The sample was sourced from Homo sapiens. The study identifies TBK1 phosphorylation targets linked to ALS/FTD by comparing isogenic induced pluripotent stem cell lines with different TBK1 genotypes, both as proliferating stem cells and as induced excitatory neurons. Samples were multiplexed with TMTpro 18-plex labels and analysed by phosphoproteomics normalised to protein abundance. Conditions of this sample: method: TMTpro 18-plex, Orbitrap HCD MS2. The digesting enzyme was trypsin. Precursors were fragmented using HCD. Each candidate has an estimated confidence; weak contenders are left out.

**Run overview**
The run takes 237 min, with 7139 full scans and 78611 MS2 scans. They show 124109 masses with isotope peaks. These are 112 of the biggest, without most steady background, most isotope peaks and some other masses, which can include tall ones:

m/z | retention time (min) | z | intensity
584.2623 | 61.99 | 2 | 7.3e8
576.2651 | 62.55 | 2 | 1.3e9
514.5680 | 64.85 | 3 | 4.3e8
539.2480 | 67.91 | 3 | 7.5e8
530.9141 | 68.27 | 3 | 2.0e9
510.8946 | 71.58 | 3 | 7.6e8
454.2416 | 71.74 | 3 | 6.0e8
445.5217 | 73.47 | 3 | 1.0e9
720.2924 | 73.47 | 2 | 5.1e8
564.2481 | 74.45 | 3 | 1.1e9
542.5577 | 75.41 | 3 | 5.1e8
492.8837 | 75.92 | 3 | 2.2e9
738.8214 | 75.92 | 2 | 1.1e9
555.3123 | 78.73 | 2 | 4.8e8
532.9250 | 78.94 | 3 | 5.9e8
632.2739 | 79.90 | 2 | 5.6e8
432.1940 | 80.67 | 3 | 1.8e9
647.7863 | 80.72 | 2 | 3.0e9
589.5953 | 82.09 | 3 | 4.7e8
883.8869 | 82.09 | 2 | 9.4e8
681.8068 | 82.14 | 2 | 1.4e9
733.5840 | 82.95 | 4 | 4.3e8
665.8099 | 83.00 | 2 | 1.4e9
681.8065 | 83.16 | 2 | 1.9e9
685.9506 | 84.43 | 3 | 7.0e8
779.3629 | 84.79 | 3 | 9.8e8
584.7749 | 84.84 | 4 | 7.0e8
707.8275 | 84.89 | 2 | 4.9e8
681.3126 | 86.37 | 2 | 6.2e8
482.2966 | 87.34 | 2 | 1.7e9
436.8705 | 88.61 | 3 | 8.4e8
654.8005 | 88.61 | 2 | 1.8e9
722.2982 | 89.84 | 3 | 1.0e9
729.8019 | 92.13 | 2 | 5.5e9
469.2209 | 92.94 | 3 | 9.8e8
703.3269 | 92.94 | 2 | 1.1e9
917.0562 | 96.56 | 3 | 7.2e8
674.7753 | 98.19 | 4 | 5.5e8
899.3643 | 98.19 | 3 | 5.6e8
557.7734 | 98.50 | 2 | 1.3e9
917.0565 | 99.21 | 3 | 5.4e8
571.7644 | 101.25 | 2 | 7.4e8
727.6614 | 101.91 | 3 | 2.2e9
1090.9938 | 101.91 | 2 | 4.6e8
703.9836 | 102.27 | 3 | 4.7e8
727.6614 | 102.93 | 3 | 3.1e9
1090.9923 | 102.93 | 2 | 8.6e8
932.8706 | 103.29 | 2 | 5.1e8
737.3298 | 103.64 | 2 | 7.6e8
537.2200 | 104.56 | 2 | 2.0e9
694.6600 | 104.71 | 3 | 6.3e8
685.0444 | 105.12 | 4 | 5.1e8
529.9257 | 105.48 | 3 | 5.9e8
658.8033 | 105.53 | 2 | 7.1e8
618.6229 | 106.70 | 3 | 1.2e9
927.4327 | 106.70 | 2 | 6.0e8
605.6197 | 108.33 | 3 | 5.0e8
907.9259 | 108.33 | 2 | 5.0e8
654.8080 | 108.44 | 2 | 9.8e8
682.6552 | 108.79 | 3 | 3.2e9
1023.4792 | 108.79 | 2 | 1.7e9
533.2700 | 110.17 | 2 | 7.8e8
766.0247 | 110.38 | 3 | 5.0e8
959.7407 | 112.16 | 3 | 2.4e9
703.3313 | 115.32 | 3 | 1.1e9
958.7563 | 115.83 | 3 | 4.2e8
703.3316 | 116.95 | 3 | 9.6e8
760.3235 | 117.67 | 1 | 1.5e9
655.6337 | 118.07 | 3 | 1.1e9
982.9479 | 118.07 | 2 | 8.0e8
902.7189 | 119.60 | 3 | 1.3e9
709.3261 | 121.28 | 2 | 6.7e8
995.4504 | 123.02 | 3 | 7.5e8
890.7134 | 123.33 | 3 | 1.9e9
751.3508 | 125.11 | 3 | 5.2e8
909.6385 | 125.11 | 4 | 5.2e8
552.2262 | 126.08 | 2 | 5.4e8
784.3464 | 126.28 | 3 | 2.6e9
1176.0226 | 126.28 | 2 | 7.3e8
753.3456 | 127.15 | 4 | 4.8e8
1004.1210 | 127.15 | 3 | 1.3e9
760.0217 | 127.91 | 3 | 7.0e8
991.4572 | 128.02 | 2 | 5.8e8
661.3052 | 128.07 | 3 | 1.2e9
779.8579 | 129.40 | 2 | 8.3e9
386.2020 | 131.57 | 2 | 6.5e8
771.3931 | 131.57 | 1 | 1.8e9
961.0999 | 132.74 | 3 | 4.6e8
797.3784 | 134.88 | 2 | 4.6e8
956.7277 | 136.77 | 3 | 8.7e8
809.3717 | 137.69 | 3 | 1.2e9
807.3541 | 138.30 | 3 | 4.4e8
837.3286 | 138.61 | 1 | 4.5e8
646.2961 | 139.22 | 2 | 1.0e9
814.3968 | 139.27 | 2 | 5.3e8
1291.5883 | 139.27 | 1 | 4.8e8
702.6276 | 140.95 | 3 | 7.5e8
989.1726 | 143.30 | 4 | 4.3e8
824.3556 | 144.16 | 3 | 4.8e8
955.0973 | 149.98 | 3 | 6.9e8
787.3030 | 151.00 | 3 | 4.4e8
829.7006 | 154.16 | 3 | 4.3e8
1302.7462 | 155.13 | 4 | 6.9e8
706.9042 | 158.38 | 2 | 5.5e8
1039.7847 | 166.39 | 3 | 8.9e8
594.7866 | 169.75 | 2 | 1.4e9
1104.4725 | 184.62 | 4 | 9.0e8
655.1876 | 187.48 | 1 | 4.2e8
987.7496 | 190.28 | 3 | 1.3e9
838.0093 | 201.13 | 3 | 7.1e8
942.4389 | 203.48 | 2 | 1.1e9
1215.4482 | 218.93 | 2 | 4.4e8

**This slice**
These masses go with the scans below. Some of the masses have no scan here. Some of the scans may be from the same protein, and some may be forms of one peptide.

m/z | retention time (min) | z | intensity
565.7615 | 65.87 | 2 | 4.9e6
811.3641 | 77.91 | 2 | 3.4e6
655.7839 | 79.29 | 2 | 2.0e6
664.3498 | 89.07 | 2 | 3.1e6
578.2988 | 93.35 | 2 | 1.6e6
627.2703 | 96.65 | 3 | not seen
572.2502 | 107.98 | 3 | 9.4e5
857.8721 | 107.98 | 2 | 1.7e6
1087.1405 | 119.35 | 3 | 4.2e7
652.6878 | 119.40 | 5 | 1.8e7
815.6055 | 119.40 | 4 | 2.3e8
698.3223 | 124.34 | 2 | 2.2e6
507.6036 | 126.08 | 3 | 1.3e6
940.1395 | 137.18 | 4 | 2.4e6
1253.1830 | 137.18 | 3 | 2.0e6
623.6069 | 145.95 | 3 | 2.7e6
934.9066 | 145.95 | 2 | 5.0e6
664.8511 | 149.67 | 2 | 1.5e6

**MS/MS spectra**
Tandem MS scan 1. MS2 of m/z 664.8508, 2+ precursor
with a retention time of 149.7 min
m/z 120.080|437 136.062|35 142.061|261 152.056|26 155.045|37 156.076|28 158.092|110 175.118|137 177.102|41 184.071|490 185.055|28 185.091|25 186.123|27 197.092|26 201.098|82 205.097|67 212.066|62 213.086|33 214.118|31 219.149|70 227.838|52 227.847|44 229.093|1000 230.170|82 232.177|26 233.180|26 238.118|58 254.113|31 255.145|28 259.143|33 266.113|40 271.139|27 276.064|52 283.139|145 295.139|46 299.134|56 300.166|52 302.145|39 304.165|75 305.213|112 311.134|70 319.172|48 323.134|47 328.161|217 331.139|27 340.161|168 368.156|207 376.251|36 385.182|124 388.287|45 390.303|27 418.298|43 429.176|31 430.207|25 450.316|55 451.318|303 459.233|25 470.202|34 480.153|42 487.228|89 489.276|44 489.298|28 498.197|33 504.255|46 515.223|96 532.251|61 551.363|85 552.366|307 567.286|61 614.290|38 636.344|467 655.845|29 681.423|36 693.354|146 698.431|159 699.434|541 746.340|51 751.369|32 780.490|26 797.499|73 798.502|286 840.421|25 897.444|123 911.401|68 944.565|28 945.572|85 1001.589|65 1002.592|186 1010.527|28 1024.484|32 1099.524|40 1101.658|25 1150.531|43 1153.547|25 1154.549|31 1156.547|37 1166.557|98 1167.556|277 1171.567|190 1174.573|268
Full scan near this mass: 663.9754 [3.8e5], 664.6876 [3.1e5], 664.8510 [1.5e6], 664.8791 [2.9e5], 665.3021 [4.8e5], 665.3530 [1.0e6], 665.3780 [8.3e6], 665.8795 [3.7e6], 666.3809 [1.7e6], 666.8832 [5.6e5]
Best hit: [TMTpro]-LC[Carbamidomethyl]DFGISGR, 99%
Fragment ions: 120.080 immonium F; 158.092 y1-17; 175.118 y1; 302.145 y3-17; 305.213 intact tag; 319.172 y3; 390.303 a1; 418.298 b1; 489.276 y5; 636.344 y6; 655.845 parent-18(2+); 693.354 b3; 751.369 y7; 840.421 b4; 897.444 b5; 911.401 y8; 1010.527 b6

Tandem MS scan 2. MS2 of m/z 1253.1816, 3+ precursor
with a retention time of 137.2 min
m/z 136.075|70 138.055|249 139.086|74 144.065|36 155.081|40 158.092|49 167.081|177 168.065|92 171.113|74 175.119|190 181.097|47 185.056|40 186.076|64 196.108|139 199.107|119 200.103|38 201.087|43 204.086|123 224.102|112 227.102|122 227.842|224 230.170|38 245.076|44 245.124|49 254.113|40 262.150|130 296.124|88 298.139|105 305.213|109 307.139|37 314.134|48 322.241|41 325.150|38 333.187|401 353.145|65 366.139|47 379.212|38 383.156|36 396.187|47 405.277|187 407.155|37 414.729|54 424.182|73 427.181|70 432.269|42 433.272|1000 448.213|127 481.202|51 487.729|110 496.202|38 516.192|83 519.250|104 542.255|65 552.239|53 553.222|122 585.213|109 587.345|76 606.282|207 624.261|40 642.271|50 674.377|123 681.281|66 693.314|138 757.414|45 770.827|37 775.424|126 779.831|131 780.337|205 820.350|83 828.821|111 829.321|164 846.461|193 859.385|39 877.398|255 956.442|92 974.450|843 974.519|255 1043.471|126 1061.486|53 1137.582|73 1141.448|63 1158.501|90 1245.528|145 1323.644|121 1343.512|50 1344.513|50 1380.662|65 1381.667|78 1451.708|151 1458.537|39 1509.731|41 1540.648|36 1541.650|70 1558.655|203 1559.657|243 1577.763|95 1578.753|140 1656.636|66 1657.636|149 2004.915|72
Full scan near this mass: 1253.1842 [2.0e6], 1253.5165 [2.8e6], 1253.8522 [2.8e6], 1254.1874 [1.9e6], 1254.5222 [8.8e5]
Best hit: [TMTpro]-QPGSTAQYDAGAGS[Phospho]PEAEPTDSDS[Phospho]PPSSSADASR, 99%
Fragment ions: 136.075 immonium Y; 155.081 internal PG; 158.092 y1-17; 171.113 internal PT-28; 175.119 y1; 181.097 internal PT-18; 199.107 internal PT; 200.103 internal AQ; 201.087 internal EA; 227.102 internal PE; 245.124 y2-17; 262.150 y2; 296.124 internal PTD-18; 298.139 internal PEA; 305.213 intact tag; 314.134 internal PTD; 333.187 y3; 405.277 a1; 407.155 internal QYD; 427.181 internal PEAE; 433.272 b1; 448.213 y4; 487.729 y10(2+); 516.192 internal PTDSD; 519.250 y5; 542.255 internal PGSTAQ; 587.345 b3; 606.282 y6; 674.377 b4; 693.314 y7; 757.414 b5-18; 775.424 b5; 779.831 y16-98(2+); 780.337 y16-98(2+) 13C; 828.821 y16(2+); 829.321 y16(2+) 13C; 846.461 b6; 859.385 y9-18; 877.398 y9; 956.442 y10-18; 974.450 y10; 974.519 b7; 1043.471 y11-98; 1137.582 b8; 1141.448 y11; 1158.501 y12-98; 1245.528 y13-98; 1323.644 b10; 1343.512 y13; 1344.513 y13 13C; 1380.662 b11; 1381.667 b11 13C; 1451.708 b12; 1458.537 y14; 1558.655 y16-98; 1559.657 y16-98 13C; 1656.636 y16

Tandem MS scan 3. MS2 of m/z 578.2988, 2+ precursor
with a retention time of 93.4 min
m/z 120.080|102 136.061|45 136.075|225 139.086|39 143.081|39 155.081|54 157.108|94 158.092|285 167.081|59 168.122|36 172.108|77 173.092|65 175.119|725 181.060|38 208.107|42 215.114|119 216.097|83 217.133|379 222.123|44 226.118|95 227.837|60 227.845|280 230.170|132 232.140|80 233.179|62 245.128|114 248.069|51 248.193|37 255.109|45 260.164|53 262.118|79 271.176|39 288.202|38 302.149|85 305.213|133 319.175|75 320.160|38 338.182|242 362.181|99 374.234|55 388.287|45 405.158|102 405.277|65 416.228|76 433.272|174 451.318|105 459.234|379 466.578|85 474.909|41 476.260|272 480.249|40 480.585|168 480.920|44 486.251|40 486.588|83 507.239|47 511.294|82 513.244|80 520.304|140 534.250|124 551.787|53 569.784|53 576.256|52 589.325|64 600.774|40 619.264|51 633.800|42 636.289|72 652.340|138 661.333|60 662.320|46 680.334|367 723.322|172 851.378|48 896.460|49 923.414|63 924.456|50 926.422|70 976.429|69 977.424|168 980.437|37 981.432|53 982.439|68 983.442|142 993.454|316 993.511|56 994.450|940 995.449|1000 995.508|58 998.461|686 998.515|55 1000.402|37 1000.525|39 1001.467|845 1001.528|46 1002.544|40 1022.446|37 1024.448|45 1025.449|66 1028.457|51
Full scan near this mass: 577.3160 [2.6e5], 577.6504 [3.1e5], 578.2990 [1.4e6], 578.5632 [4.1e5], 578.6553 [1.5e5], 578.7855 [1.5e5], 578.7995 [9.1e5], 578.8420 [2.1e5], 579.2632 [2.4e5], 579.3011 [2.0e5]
Best hit: [TMTpro]-QSC[Carbamidomethyl]PFGR, 99%
Fragment ions: 120.080 immonium F; 157.108 y1-18; 158.092 y1-17; 175.119 y1; 215.114 y2-17; 232.140 y2; 302.149 internal PFG; 305.213 intact tag; 362.181 y3-17; 405.158 internal C[Carbamidomethyl]PF; 405.277 a1; 433.272 b1; 459.234 y4-17; 476.260 y4; 520.304 b2; 569.784 parent-17(2+); 619.264 y5-17; 636.289 y5; 652.340 a3; 662.320 b3-18; 680.334 b3; 723.322 y6; 896.460 a5; 924.456 b5

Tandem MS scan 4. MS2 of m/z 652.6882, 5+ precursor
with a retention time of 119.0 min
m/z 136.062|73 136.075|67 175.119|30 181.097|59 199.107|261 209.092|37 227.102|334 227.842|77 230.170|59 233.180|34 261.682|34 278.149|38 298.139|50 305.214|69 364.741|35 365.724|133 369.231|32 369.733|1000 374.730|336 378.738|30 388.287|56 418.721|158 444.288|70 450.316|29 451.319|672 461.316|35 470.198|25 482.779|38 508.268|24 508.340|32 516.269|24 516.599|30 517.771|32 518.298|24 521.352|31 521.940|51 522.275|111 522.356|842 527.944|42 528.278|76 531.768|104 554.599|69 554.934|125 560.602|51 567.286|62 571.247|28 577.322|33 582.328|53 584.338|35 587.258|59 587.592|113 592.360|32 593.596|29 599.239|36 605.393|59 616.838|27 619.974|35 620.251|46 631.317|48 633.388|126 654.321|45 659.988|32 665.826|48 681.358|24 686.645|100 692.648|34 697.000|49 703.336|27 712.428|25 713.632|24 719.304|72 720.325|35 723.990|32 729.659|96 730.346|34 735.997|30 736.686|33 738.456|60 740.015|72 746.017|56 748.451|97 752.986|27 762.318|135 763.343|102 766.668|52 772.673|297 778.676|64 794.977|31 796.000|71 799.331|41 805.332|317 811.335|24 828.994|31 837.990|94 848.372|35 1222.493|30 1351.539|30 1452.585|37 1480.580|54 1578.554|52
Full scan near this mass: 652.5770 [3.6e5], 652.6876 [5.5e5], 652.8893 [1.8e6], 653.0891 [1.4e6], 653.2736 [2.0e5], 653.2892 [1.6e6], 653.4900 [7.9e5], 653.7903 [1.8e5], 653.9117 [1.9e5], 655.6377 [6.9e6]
Best hit: [TMTpro]-RPPT[Phospho]PEAQS[Phospho]EEERS[Phospho]DEEPEAK[TMTpro], 99%
Fragment ions: 199.107 internal PE-28; 209.092 internal PE-18; 227.102 internal PE; 261.682 y2(2+); 298.139 internal PEA; 305.214 intact tag; 365.724 y4-18(2+); 369.733 b4-98(2+); 374.730 y4(2+); 418.721 b4(2+); 451.319 y1; 461.316 b1; 482.779 b6-98(2+); 518.298 b7-98(2+); 522.356 y2; 531.768 b6(2+); 567.286 b7(2+); 582.328 b8-98(2+); 631.317 b8(2+); 633.388 y3-18; 665.826 b9-98(2+); 730.346 b10-98(2+); 738.456 b4-98; 748.451 y4; 794.977 b16(3+); 837.990 b17(3+)

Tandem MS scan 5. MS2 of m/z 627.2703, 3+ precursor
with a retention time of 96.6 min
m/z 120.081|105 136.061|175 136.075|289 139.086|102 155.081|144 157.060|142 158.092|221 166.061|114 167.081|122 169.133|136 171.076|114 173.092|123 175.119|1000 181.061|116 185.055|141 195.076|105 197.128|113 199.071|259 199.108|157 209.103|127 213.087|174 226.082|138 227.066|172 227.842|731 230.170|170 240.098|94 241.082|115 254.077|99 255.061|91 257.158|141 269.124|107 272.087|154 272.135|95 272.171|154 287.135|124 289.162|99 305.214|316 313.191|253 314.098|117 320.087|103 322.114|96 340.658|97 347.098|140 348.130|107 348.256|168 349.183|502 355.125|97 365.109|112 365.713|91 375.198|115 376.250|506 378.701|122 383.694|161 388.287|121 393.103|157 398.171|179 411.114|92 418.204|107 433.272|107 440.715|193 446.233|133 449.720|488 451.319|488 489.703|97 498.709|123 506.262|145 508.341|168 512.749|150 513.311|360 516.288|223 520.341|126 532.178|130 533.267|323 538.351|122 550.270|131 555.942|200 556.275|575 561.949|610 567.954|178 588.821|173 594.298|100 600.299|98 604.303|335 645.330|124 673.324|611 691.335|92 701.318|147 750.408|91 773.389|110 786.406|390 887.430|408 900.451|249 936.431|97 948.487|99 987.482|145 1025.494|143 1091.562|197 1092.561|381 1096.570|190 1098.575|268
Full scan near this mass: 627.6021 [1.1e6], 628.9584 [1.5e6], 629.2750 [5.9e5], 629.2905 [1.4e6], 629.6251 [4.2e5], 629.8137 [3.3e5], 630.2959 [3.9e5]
Best hit: [TMTpro]-AHS[Phospho]DSNLS[Phospho]ASAAER, 99%
Fragment ions: 158.092 y1-17; 175.119 y1; 257.158 b2(2+); 287.135 y2-17; 305.214 intact tag; 340.658 b3(2+); 348.256 a1; 349.183 b4-98(2+); 375.198 y3; 376.250 b1; 398.171 b4(2+); 446.233 y4; 449.720 b6-98(2+); 489.703 b6-18(2+); 498.709 b6(2+); 506.262 b7-98(2+); 513.311 b2; 533.267 y5; 604.303 y6; 673.324 y7-98; 786.406 y8-98; 900.451 y9-98; 987.482 y10-98

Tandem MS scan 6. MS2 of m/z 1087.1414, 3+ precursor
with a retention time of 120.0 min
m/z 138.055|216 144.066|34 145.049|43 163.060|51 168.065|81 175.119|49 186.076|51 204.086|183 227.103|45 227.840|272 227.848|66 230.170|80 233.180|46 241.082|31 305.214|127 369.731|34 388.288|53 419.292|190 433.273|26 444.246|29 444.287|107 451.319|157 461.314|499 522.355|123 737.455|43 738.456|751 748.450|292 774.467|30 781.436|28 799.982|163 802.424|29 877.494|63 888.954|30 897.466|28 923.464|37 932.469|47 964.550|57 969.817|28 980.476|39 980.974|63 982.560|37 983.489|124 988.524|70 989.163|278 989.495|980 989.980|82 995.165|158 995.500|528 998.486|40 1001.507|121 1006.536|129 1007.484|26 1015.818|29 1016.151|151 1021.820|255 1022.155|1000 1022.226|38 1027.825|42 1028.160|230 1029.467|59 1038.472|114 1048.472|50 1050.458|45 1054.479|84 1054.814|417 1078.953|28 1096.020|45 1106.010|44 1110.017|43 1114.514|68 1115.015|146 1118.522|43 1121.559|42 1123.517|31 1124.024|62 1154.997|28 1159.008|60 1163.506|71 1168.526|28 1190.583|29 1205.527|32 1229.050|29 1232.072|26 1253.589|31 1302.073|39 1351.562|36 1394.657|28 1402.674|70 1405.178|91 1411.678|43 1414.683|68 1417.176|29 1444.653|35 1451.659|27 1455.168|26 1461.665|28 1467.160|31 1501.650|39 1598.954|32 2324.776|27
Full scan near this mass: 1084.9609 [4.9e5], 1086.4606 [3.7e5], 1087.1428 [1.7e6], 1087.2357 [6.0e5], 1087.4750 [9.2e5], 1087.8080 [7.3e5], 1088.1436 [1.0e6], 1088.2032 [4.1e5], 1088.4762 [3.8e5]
The same neutral mass as scan 4, in a different charge state. The peaks in common include scan 4's b1, y1, y2 and y4.
Best hit: [TMTpro]-RPPT[Phospho]PEAQS[Phospho]EEERS[Phospho]DEEPEAK[TMTpro], 98%
Fragment ions: 305.214 intact tag; 369.731 b4-98(2+); 451.319 y1; 461.314 b1; 522.355 y2; 738.456 b4-98; 748.450 y4; 877.494 y5; 964.550 b6-98; 988.524 y6-18; 1006.536 y6; 1050.458 y15-98(2+); 1054.479 parent-98(3+); 1121.559 y7; 1163.506 y17-98(2+); 1190.583 y8-98; 1444.653 y9

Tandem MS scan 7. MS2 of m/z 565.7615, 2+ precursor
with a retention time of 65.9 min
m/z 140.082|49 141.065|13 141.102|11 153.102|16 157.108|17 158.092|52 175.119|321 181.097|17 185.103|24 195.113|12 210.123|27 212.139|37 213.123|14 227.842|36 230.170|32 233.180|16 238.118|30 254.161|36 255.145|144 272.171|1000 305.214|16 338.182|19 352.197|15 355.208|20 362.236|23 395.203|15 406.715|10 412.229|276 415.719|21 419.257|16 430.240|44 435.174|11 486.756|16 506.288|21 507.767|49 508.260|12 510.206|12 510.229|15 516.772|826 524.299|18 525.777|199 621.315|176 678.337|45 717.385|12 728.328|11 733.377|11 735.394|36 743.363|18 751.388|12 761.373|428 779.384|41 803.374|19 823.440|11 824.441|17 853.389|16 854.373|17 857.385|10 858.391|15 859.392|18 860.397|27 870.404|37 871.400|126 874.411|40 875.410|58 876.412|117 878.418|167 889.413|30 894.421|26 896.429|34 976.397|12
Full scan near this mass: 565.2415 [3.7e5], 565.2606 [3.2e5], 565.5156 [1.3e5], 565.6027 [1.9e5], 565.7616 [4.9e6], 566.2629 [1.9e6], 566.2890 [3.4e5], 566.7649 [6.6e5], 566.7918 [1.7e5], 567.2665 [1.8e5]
Best hit: [TMTpro]-GGSDGT[Phospho]PR, 99%
Fragment ions: 157.108 y1-18; 158.092 y1-17; 175.119 y1; 254.161 y2-18; 255.145 y2-17; 272.171 y2; 305.214 intact tag; 355.208 y3-98; 362.236 b1; 412.229 y4-98; 419.257 b2; 435.174 y3-18; 506.288 b3; 510.206 y4; 516.772 parent-98(2+); 621.315 b4; 678.337 b5; 761.373 b6-98

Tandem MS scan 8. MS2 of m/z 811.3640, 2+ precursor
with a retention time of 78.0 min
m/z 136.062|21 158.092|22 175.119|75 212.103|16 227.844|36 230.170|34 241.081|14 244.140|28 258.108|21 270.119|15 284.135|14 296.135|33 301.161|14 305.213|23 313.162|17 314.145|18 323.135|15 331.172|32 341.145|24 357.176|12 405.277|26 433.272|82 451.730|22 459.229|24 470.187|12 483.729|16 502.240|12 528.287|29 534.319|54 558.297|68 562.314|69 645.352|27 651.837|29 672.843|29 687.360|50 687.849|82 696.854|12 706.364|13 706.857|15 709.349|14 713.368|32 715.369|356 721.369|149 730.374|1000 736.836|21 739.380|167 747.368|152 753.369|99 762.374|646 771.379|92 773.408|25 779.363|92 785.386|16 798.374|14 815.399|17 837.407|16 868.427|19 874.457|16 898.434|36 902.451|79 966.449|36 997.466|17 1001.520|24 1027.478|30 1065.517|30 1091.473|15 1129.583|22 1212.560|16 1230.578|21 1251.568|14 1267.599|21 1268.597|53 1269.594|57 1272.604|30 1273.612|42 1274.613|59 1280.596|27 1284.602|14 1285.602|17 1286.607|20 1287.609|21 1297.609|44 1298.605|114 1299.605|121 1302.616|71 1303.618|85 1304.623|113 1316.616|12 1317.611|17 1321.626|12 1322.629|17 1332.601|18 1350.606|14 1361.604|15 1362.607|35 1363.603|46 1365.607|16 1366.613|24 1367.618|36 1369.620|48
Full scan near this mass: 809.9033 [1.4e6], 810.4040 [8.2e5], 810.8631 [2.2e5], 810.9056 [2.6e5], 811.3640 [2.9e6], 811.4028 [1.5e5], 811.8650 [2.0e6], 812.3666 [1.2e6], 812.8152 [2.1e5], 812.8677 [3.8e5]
Best hit: [TMTpro]-QEM[Oxidation]QEVQSS[Phospho]R, 90%; or [TMTpro]-QEM[Oxidation]QEVQS[Phospho]SR, 5%
The doubt is over which residue is modified.
Fragment ions for the first candidate: 158.092 y1-17; 175.119 y1; 244.140 y2-98; 305.213 intact tag; 331.172 y3-98; 357.176 internal QEV; 405.277 a1; 433.272 b1; 459.229 y4-98; 534.319 a2; 558.297 y5-98; 562.314 b2; 645.352 b3-64; 709.349 b3; 762.374 parent-98(2+); 773.408 b4-64; 779.363 parent-64(2+); 815.399 y7-98; 837.407 b4; 902.451 b5-64; 966.449 b5; 1001.520 b6-64; 1065.517 b6; 1091.473 y9-98; 1129.583 b7-64; 1280.596 b8

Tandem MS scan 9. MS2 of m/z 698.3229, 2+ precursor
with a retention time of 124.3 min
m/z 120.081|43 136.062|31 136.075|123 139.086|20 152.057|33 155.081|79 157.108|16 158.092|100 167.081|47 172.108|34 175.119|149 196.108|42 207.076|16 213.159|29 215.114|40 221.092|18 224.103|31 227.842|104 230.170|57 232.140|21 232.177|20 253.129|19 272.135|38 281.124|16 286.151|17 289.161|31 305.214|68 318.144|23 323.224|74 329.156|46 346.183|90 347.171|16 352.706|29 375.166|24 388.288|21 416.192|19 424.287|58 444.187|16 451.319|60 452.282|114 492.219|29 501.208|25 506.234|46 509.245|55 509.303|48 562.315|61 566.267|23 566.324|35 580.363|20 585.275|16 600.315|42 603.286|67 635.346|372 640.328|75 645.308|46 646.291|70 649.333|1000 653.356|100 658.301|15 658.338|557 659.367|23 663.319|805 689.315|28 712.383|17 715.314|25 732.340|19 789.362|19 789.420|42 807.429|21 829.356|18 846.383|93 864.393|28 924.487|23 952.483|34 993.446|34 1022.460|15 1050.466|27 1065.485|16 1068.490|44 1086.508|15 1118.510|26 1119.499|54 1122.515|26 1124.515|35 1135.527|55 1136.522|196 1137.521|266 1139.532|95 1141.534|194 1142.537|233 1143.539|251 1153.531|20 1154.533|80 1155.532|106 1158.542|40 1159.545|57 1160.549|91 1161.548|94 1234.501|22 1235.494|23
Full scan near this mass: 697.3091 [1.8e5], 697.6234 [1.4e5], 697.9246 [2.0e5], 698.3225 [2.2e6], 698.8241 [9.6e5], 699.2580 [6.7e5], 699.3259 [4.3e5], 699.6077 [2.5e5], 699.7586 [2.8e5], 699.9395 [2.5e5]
Best hit: [TMTpro]-FGGS[Phospho]PGYGGGR, 99%
Fragment ions: 120.081 immonium F; 136.075 immonium Y; 155.081 internal PG; 157.108 y1-18; 158.092 y1-17; 175.119 y1; 215.114 y2-17; 221.092 internal GY; 232.140 y2; 272.135 y3-17; 289.161 y3; 305.214 intact tag; 318.144 internal PGY; 329.156 y4-17; 346.183 y4; 375.166 internal PGYG; 424.287 a1; 452.282 b1; 492.219 y5-17; 509.245 y5; 509.303 b2; 566.267 y6; 566.324 b3; 635.346 b4-98; 646.291 y7-17; 649.333 parent-98(2+); 663.319 y7; 689.315 parent-18(2+); 715.314 b4-18; 732.340 y8-98; 789.362 y9-98; 789.420 b6-98; 846.383 y10-98; 952.483 b7-98; 1022.460 a7; 1050.466 b7

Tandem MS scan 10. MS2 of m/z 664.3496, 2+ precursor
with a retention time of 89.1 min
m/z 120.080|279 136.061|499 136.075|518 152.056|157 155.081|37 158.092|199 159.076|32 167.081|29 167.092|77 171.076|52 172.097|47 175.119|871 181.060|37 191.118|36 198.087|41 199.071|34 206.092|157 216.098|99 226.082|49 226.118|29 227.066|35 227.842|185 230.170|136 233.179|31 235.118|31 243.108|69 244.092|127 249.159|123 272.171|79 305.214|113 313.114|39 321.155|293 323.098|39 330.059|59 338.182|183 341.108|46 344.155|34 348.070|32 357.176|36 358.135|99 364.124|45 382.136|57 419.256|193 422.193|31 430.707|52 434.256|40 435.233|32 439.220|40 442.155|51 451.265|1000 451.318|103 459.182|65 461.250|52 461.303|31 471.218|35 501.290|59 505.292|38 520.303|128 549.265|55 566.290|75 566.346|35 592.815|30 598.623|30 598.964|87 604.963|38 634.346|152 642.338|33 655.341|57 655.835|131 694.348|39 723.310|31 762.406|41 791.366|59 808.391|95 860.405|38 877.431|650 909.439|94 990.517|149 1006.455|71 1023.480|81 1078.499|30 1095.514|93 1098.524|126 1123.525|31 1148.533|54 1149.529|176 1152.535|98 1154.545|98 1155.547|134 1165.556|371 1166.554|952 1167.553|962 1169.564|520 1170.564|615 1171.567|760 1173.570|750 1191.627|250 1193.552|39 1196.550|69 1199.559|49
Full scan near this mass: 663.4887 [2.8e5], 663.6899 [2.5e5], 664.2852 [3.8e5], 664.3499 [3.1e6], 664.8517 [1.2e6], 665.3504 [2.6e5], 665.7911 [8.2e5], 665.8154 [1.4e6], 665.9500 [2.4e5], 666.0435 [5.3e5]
Best hit: [TMTpro]-NTNQDIYR, 99%
Fragment ions: 136.075 immonium Y; 158.092 y1-17; 175.119 y1; 305.214 intact tag; 321.155 y2-17; 338.182 y2; 344.155 internal TNQ; 357.176 internal QDI; 358.135 internal NQD; 419.256 b1; 451.265 y3; 459.182 internal TNQD; 471.218 internal NQDI; 520.303 b2; 549.265 y4-17; 566.290 y4; 634.346 b3; 655.341 parent-18(2+); 655.835 parent-17(2+); 694.348 y5; 762.406 b4; 791.366 y6-17; 808.391 y6; 860.405 b5-17; 877.431 b5; 909.439 y7; 990.517 b6

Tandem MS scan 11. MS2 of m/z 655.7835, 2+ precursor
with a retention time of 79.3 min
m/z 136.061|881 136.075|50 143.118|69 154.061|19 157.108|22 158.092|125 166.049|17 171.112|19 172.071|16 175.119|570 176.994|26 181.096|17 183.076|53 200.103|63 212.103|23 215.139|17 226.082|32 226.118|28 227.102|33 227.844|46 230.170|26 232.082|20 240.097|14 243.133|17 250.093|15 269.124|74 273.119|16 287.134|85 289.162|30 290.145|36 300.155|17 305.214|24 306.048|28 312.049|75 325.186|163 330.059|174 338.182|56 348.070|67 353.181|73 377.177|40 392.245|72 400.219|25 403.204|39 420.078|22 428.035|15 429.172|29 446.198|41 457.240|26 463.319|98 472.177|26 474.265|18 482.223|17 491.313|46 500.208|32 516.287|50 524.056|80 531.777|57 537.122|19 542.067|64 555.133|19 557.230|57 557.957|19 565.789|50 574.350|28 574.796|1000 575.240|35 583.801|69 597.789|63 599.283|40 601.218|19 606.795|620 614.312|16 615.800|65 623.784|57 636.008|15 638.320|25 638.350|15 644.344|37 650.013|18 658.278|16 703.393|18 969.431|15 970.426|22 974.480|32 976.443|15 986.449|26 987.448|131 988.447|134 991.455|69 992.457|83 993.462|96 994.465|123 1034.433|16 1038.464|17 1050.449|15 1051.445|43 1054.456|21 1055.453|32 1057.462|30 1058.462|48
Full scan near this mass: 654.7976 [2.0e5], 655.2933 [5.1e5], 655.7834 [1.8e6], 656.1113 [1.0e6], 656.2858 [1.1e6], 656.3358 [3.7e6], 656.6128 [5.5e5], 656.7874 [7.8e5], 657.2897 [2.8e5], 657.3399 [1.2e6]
Best hit: [TMTpro]-SVM[Oxidation]ES[Phospho]SDR, 95%
Fragment ions: 157.108 y1-18; 158.092 y1-17; 175.119 y1; 273.119 y2-17; 290.145 y2; 305.214 intact tag; 377.177 y3; 392.245 b1; 446.198 y4-98; 463.319 a2; 491.313 b2; 574.350 b3-64; 575.240 y5-98; 606.795 parent-98(2+); 623.784 parent-64(2+); 638.350 b3; 703.393 b4-64; 1038.464 b7-98

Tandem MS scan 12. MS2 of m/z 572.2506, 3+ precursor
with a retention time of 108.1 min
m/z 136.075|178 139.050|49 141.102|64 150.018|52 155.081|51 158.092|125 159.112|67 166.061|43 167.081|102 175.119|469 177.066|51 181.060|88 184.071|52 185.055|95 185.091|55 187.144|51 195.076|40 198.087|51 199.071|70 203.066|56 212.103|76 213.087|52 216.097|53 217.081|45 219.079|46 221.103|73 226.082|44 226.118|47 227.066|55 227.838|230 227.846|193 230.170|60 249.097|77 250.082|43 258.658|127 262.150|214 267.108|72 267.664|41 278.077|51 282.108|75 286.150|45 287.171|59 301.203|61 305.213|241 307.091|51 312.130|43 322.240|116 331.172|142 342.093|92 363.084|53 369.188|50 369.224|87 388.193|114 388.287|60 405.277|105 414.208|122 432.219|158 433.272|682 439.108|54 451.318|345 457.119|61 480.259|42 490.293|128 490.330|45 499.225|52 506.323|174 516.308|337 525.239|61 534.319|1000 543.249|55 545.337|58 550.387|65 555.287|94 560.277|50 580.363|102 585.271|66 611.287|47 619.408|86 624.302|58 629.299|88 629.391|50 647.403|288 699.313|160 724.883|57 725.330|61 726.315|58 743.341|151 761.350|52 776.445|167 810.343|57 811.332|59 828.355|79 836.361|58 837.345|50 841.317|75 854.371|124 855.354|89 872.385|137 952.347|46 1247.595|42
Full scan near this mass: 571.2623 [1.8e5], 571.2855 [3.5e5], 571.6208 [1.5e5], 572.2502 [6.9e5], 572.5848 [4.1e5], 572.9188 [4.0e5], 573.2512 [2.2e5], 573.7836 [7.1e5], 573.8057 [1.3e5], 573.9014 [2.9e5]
Best hit: [TMTpro]-QTLENS[Phospho]QTS[Phospho]SR, 90%; or [TMTpro]-QTLENS[Phospho]QTSS[Phospho]R, 5%
The doubt is over which residue is modified.
Fragment ions for the first candidate: 158.092 y1-17; 175.119 y1; 262.150 y2; 305.213 intact tag; 331.172 y3-98; 405.277 a1; 432.219 y4-98; 433.272 b1; 506.323 a2; 516.308 b2-18; 534.319 b2; 560.277 y5-98; 619.408 a3; 629.391 b3-18; 647.403 b3; 776.445 b4; 841.317 y7-98

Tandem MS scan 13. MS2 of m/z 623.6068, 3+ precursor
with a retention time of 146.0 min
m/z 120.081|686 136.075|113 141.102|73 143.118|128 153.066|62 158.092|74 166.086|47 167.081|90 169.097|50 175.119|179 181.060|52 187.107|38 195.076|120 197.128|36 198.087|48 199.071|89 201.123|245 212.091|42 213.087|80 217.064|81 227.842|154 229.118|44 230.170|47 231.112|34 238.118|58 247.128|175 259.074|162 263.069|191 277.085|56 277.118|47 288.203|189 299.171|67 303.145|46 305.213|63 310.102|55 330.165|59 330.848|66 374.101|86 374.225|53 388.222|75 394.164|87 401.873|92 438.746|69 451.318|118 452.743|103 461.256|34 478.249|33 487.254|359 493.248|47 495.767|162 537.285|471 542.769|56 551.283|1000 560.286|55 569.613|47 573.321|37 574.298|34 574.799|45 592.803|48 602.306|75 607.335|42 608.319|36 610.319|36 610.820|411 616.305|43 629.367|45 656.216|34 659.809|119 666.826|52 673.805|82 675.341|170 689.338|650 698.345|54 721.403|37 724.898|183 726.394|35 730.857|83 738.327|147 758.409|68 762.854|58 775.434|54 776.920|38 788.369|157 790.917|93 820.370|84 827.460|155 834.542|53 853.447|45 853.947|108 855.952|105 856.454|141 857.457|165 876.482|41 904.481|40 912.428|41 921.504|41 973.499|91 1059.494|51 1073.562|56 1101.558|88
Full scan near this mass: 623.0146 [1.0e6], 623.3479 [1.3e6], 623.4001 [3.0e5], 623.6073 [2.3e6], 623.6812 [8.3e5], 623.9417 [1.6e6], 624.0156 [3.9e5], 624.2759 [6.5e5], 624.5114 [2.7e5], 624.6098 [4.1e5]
Best hit: [TMTpro]-RAGGEES[Phospho]QFEM[Oxidation]DI, 99%
Fragment ions: 120.081 immonium F; 229.118 y2-18; 247.128 y2; 305.213 intact tag; 330.165 y3-64; 388.222 b5(2+); 394.164 y3; 452.743 b6(2+); 487.254 b7-98(2+); 551.283 b8-98(2+); 629.367 b4-17; 673.805 b9(2+); 689.338 b10-98(2+); 738.327 b10(2+); 758.409 b5-17; 762.854 b11-98(2+); 775.434 b5; 820.370 b12-98(2+); 876.482 a6; 904.481 b6; 973.499 b7-98; 1101.558 b8-98

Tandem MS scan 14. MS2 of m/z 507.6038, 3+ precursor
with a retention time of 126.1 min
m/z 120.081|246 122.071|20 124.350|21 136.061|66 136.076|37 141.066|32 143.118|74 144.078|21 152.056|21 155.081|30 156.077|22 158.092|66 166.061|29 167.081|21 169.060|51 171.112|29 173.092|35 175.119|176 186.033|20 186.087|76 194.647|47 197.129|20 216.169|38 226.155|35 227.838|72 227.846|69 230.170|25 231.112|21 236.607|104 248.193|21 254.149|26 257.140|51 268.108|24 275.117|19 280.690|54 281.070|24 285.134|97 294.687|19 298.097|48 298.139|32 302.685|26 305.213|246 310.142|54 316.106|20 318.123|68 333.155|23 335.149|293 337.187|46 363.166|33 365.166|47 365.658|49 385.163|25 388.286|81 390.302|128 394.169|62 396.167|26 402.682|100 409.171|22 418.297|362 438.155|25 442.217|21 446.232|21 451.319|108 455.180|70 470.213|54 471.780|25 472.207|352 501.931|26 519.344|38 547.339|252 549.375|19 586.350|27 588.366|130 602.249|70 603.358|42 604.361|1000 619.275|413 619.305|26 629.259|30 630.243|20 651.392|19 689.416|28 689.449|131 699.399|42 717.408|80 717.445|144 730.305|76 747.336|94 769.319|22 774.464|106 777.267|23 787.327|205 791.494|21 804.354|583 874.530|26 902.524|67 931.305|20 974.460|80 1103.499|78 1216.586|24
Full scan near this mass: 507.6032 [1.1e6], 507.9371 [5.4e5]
Best hit: [TMTpro]-LEGIGQFHC[Carbamidomethyl]R, 99%
Fragment ions: 120.081 immonium F; 143.118 internal GI-28; 158.092 y1-17; 171.112 internal GI; 175.119 y1; 186.087 internal GQ; 236.607 y3(2+); 257.140 internal FH-28; 285.134 internal FH; 298.097 internal HC[Carbamidomethyl]; 305.213 intact tag; 310.142 y4(2+); 318.123 y2-17; 333.155 internal GQF; 335.149 y2; 365.658 y5-17(2+); 390.302 a1; 394.169 y6-17(2+); 402.682 y6(2+); 418.297 b1; 455.180 y3-17; 470.213 internal GQFH; 472.207 y3; 501.931 parent-17(3+); 519.344 a2; 547.339 b2; 586.350 b3-18; 602.249 y4-17; 604.361 b3; 619.275 y4; 689.449 a4; 717.445 b4; 730.305 y5-17; 747.336 y5; 774.464 b5; 787.327 y6-17; 804.354 y6; 874.530 a6; 902.524 b6; 974.460 y8; 1103.499 y9

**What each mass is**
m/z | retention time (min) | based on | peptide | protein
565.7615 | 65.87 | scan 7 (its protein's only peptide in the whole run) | [TMTpro]-GGSDGT[Phospho]PR | ARAF (rests on one peptide)
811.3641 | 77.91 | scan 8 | [TMTpro]-QEM[Oxidation]QEVQSS[Phospho]R (site uncertain) | HNRNPA2B1
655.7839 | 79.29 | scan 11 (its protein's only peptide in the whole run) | [TMTpro]-SVM[Oxidation]ES[Phospho]SDR | NUP35 (rests on one peptide)
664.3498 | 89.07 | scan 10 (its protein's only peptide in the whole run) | [TMTpro]-NTNQDIYR | PPIL4 (rests on one peptide)
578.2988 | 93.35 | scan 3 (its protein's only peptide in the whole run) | [TMTpro]-QSC[Carbamidomethyl]PFGR | TTK (rests on one peptide)
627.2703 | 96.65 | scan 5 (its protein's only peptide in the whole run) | [TMTpro]-AHS[Phospho]DSNLS[Phospho]ASAAER | FAM199X (rests on one peptide)
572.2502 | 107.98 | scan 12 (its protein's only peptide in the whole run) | [TMTpro]-QTLENS[Phospho]QTS[Phospho]SR (site uncertain) | NCOA4 (rests on one peptide)
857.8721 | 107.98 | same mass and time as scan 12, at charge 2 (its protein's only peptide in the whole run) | [TMTpro]-QTLENS[Phospho]QTS[Phospho]SR (site uncertain) | NCOA4 (rests on one peptide)
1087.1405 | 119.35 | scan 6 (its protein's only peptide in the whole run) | [TMTpro]-RPPT[Phospho]PEAQS[Phospho]EEERS[Phospho]DEEPEAK[TMTpro] | PAGR1 (rests on one peptide)
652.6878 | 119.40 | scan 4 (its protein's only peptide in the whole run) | [TMTpro]-RPPT[Phospho]PEAQS[Phospho]EEERS[Phospho]DEEPEAK[TMTpro] | PAGR1 (rests on one peptide)
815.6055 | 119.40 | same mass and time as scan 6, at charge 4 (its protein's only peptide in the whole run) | [TMTpro]-RPPT[Phospho]PEAQS[Phospho]EEERS[Phospho]DEEPEAK[TMTpro] | PAGR1 (rests on one peptide)
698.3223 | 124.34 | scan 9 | [TMTpro]-FGGS[Phospho]PGYGGGR | HNRNPA2B1
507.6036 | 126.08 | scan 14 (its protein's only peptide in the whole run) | [TMTpro]-LEGIGQFHC[Carbamidomethyl]R | MACF1 (rests on one peptide)
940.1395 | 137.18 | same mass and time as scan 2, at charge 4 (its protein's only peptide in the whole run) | [TMTpro]-QPGSTAQYDAGAGS[Phospho]PEAEPTDSDS[Phospho]PPSSSADASR | GAK (rests on one peptide)
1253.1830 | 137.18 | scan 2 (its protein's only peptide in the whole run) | [TMTpro]-QPGSTAQYDAGAGS[Phospho]PEAEPTDSDS[Phospho]PPSSSADASR | GAK (rests on one peptide)
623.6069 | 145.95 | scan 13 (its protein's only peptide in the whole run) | [TMTpro]-RAGGEES[Phospho]QFEM[Oxidation]DI | EIF4EBP1 (rests on one peptide)
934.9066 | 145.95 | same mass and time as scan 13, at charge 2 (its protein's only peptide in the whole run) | [TMTpro]-RAGGEES[Phospho]QFEM[Oxidation]DI | EIF4EBP1 (rests on one peptide)
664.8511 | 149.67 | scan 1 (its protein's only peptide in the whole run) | [TMTpro]-LC[Carbamidomethyl]DFGISGR | MAP2K7 (rests on one peptide)

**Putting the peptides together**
- Scans 8 and 9: 2 peptides of Heterogeneous nuclear ribonucleoproteins A2/B1 (HNRNPA2B1, P22626). These scans cover residues 191-200 and 256-266 of its 353 residues.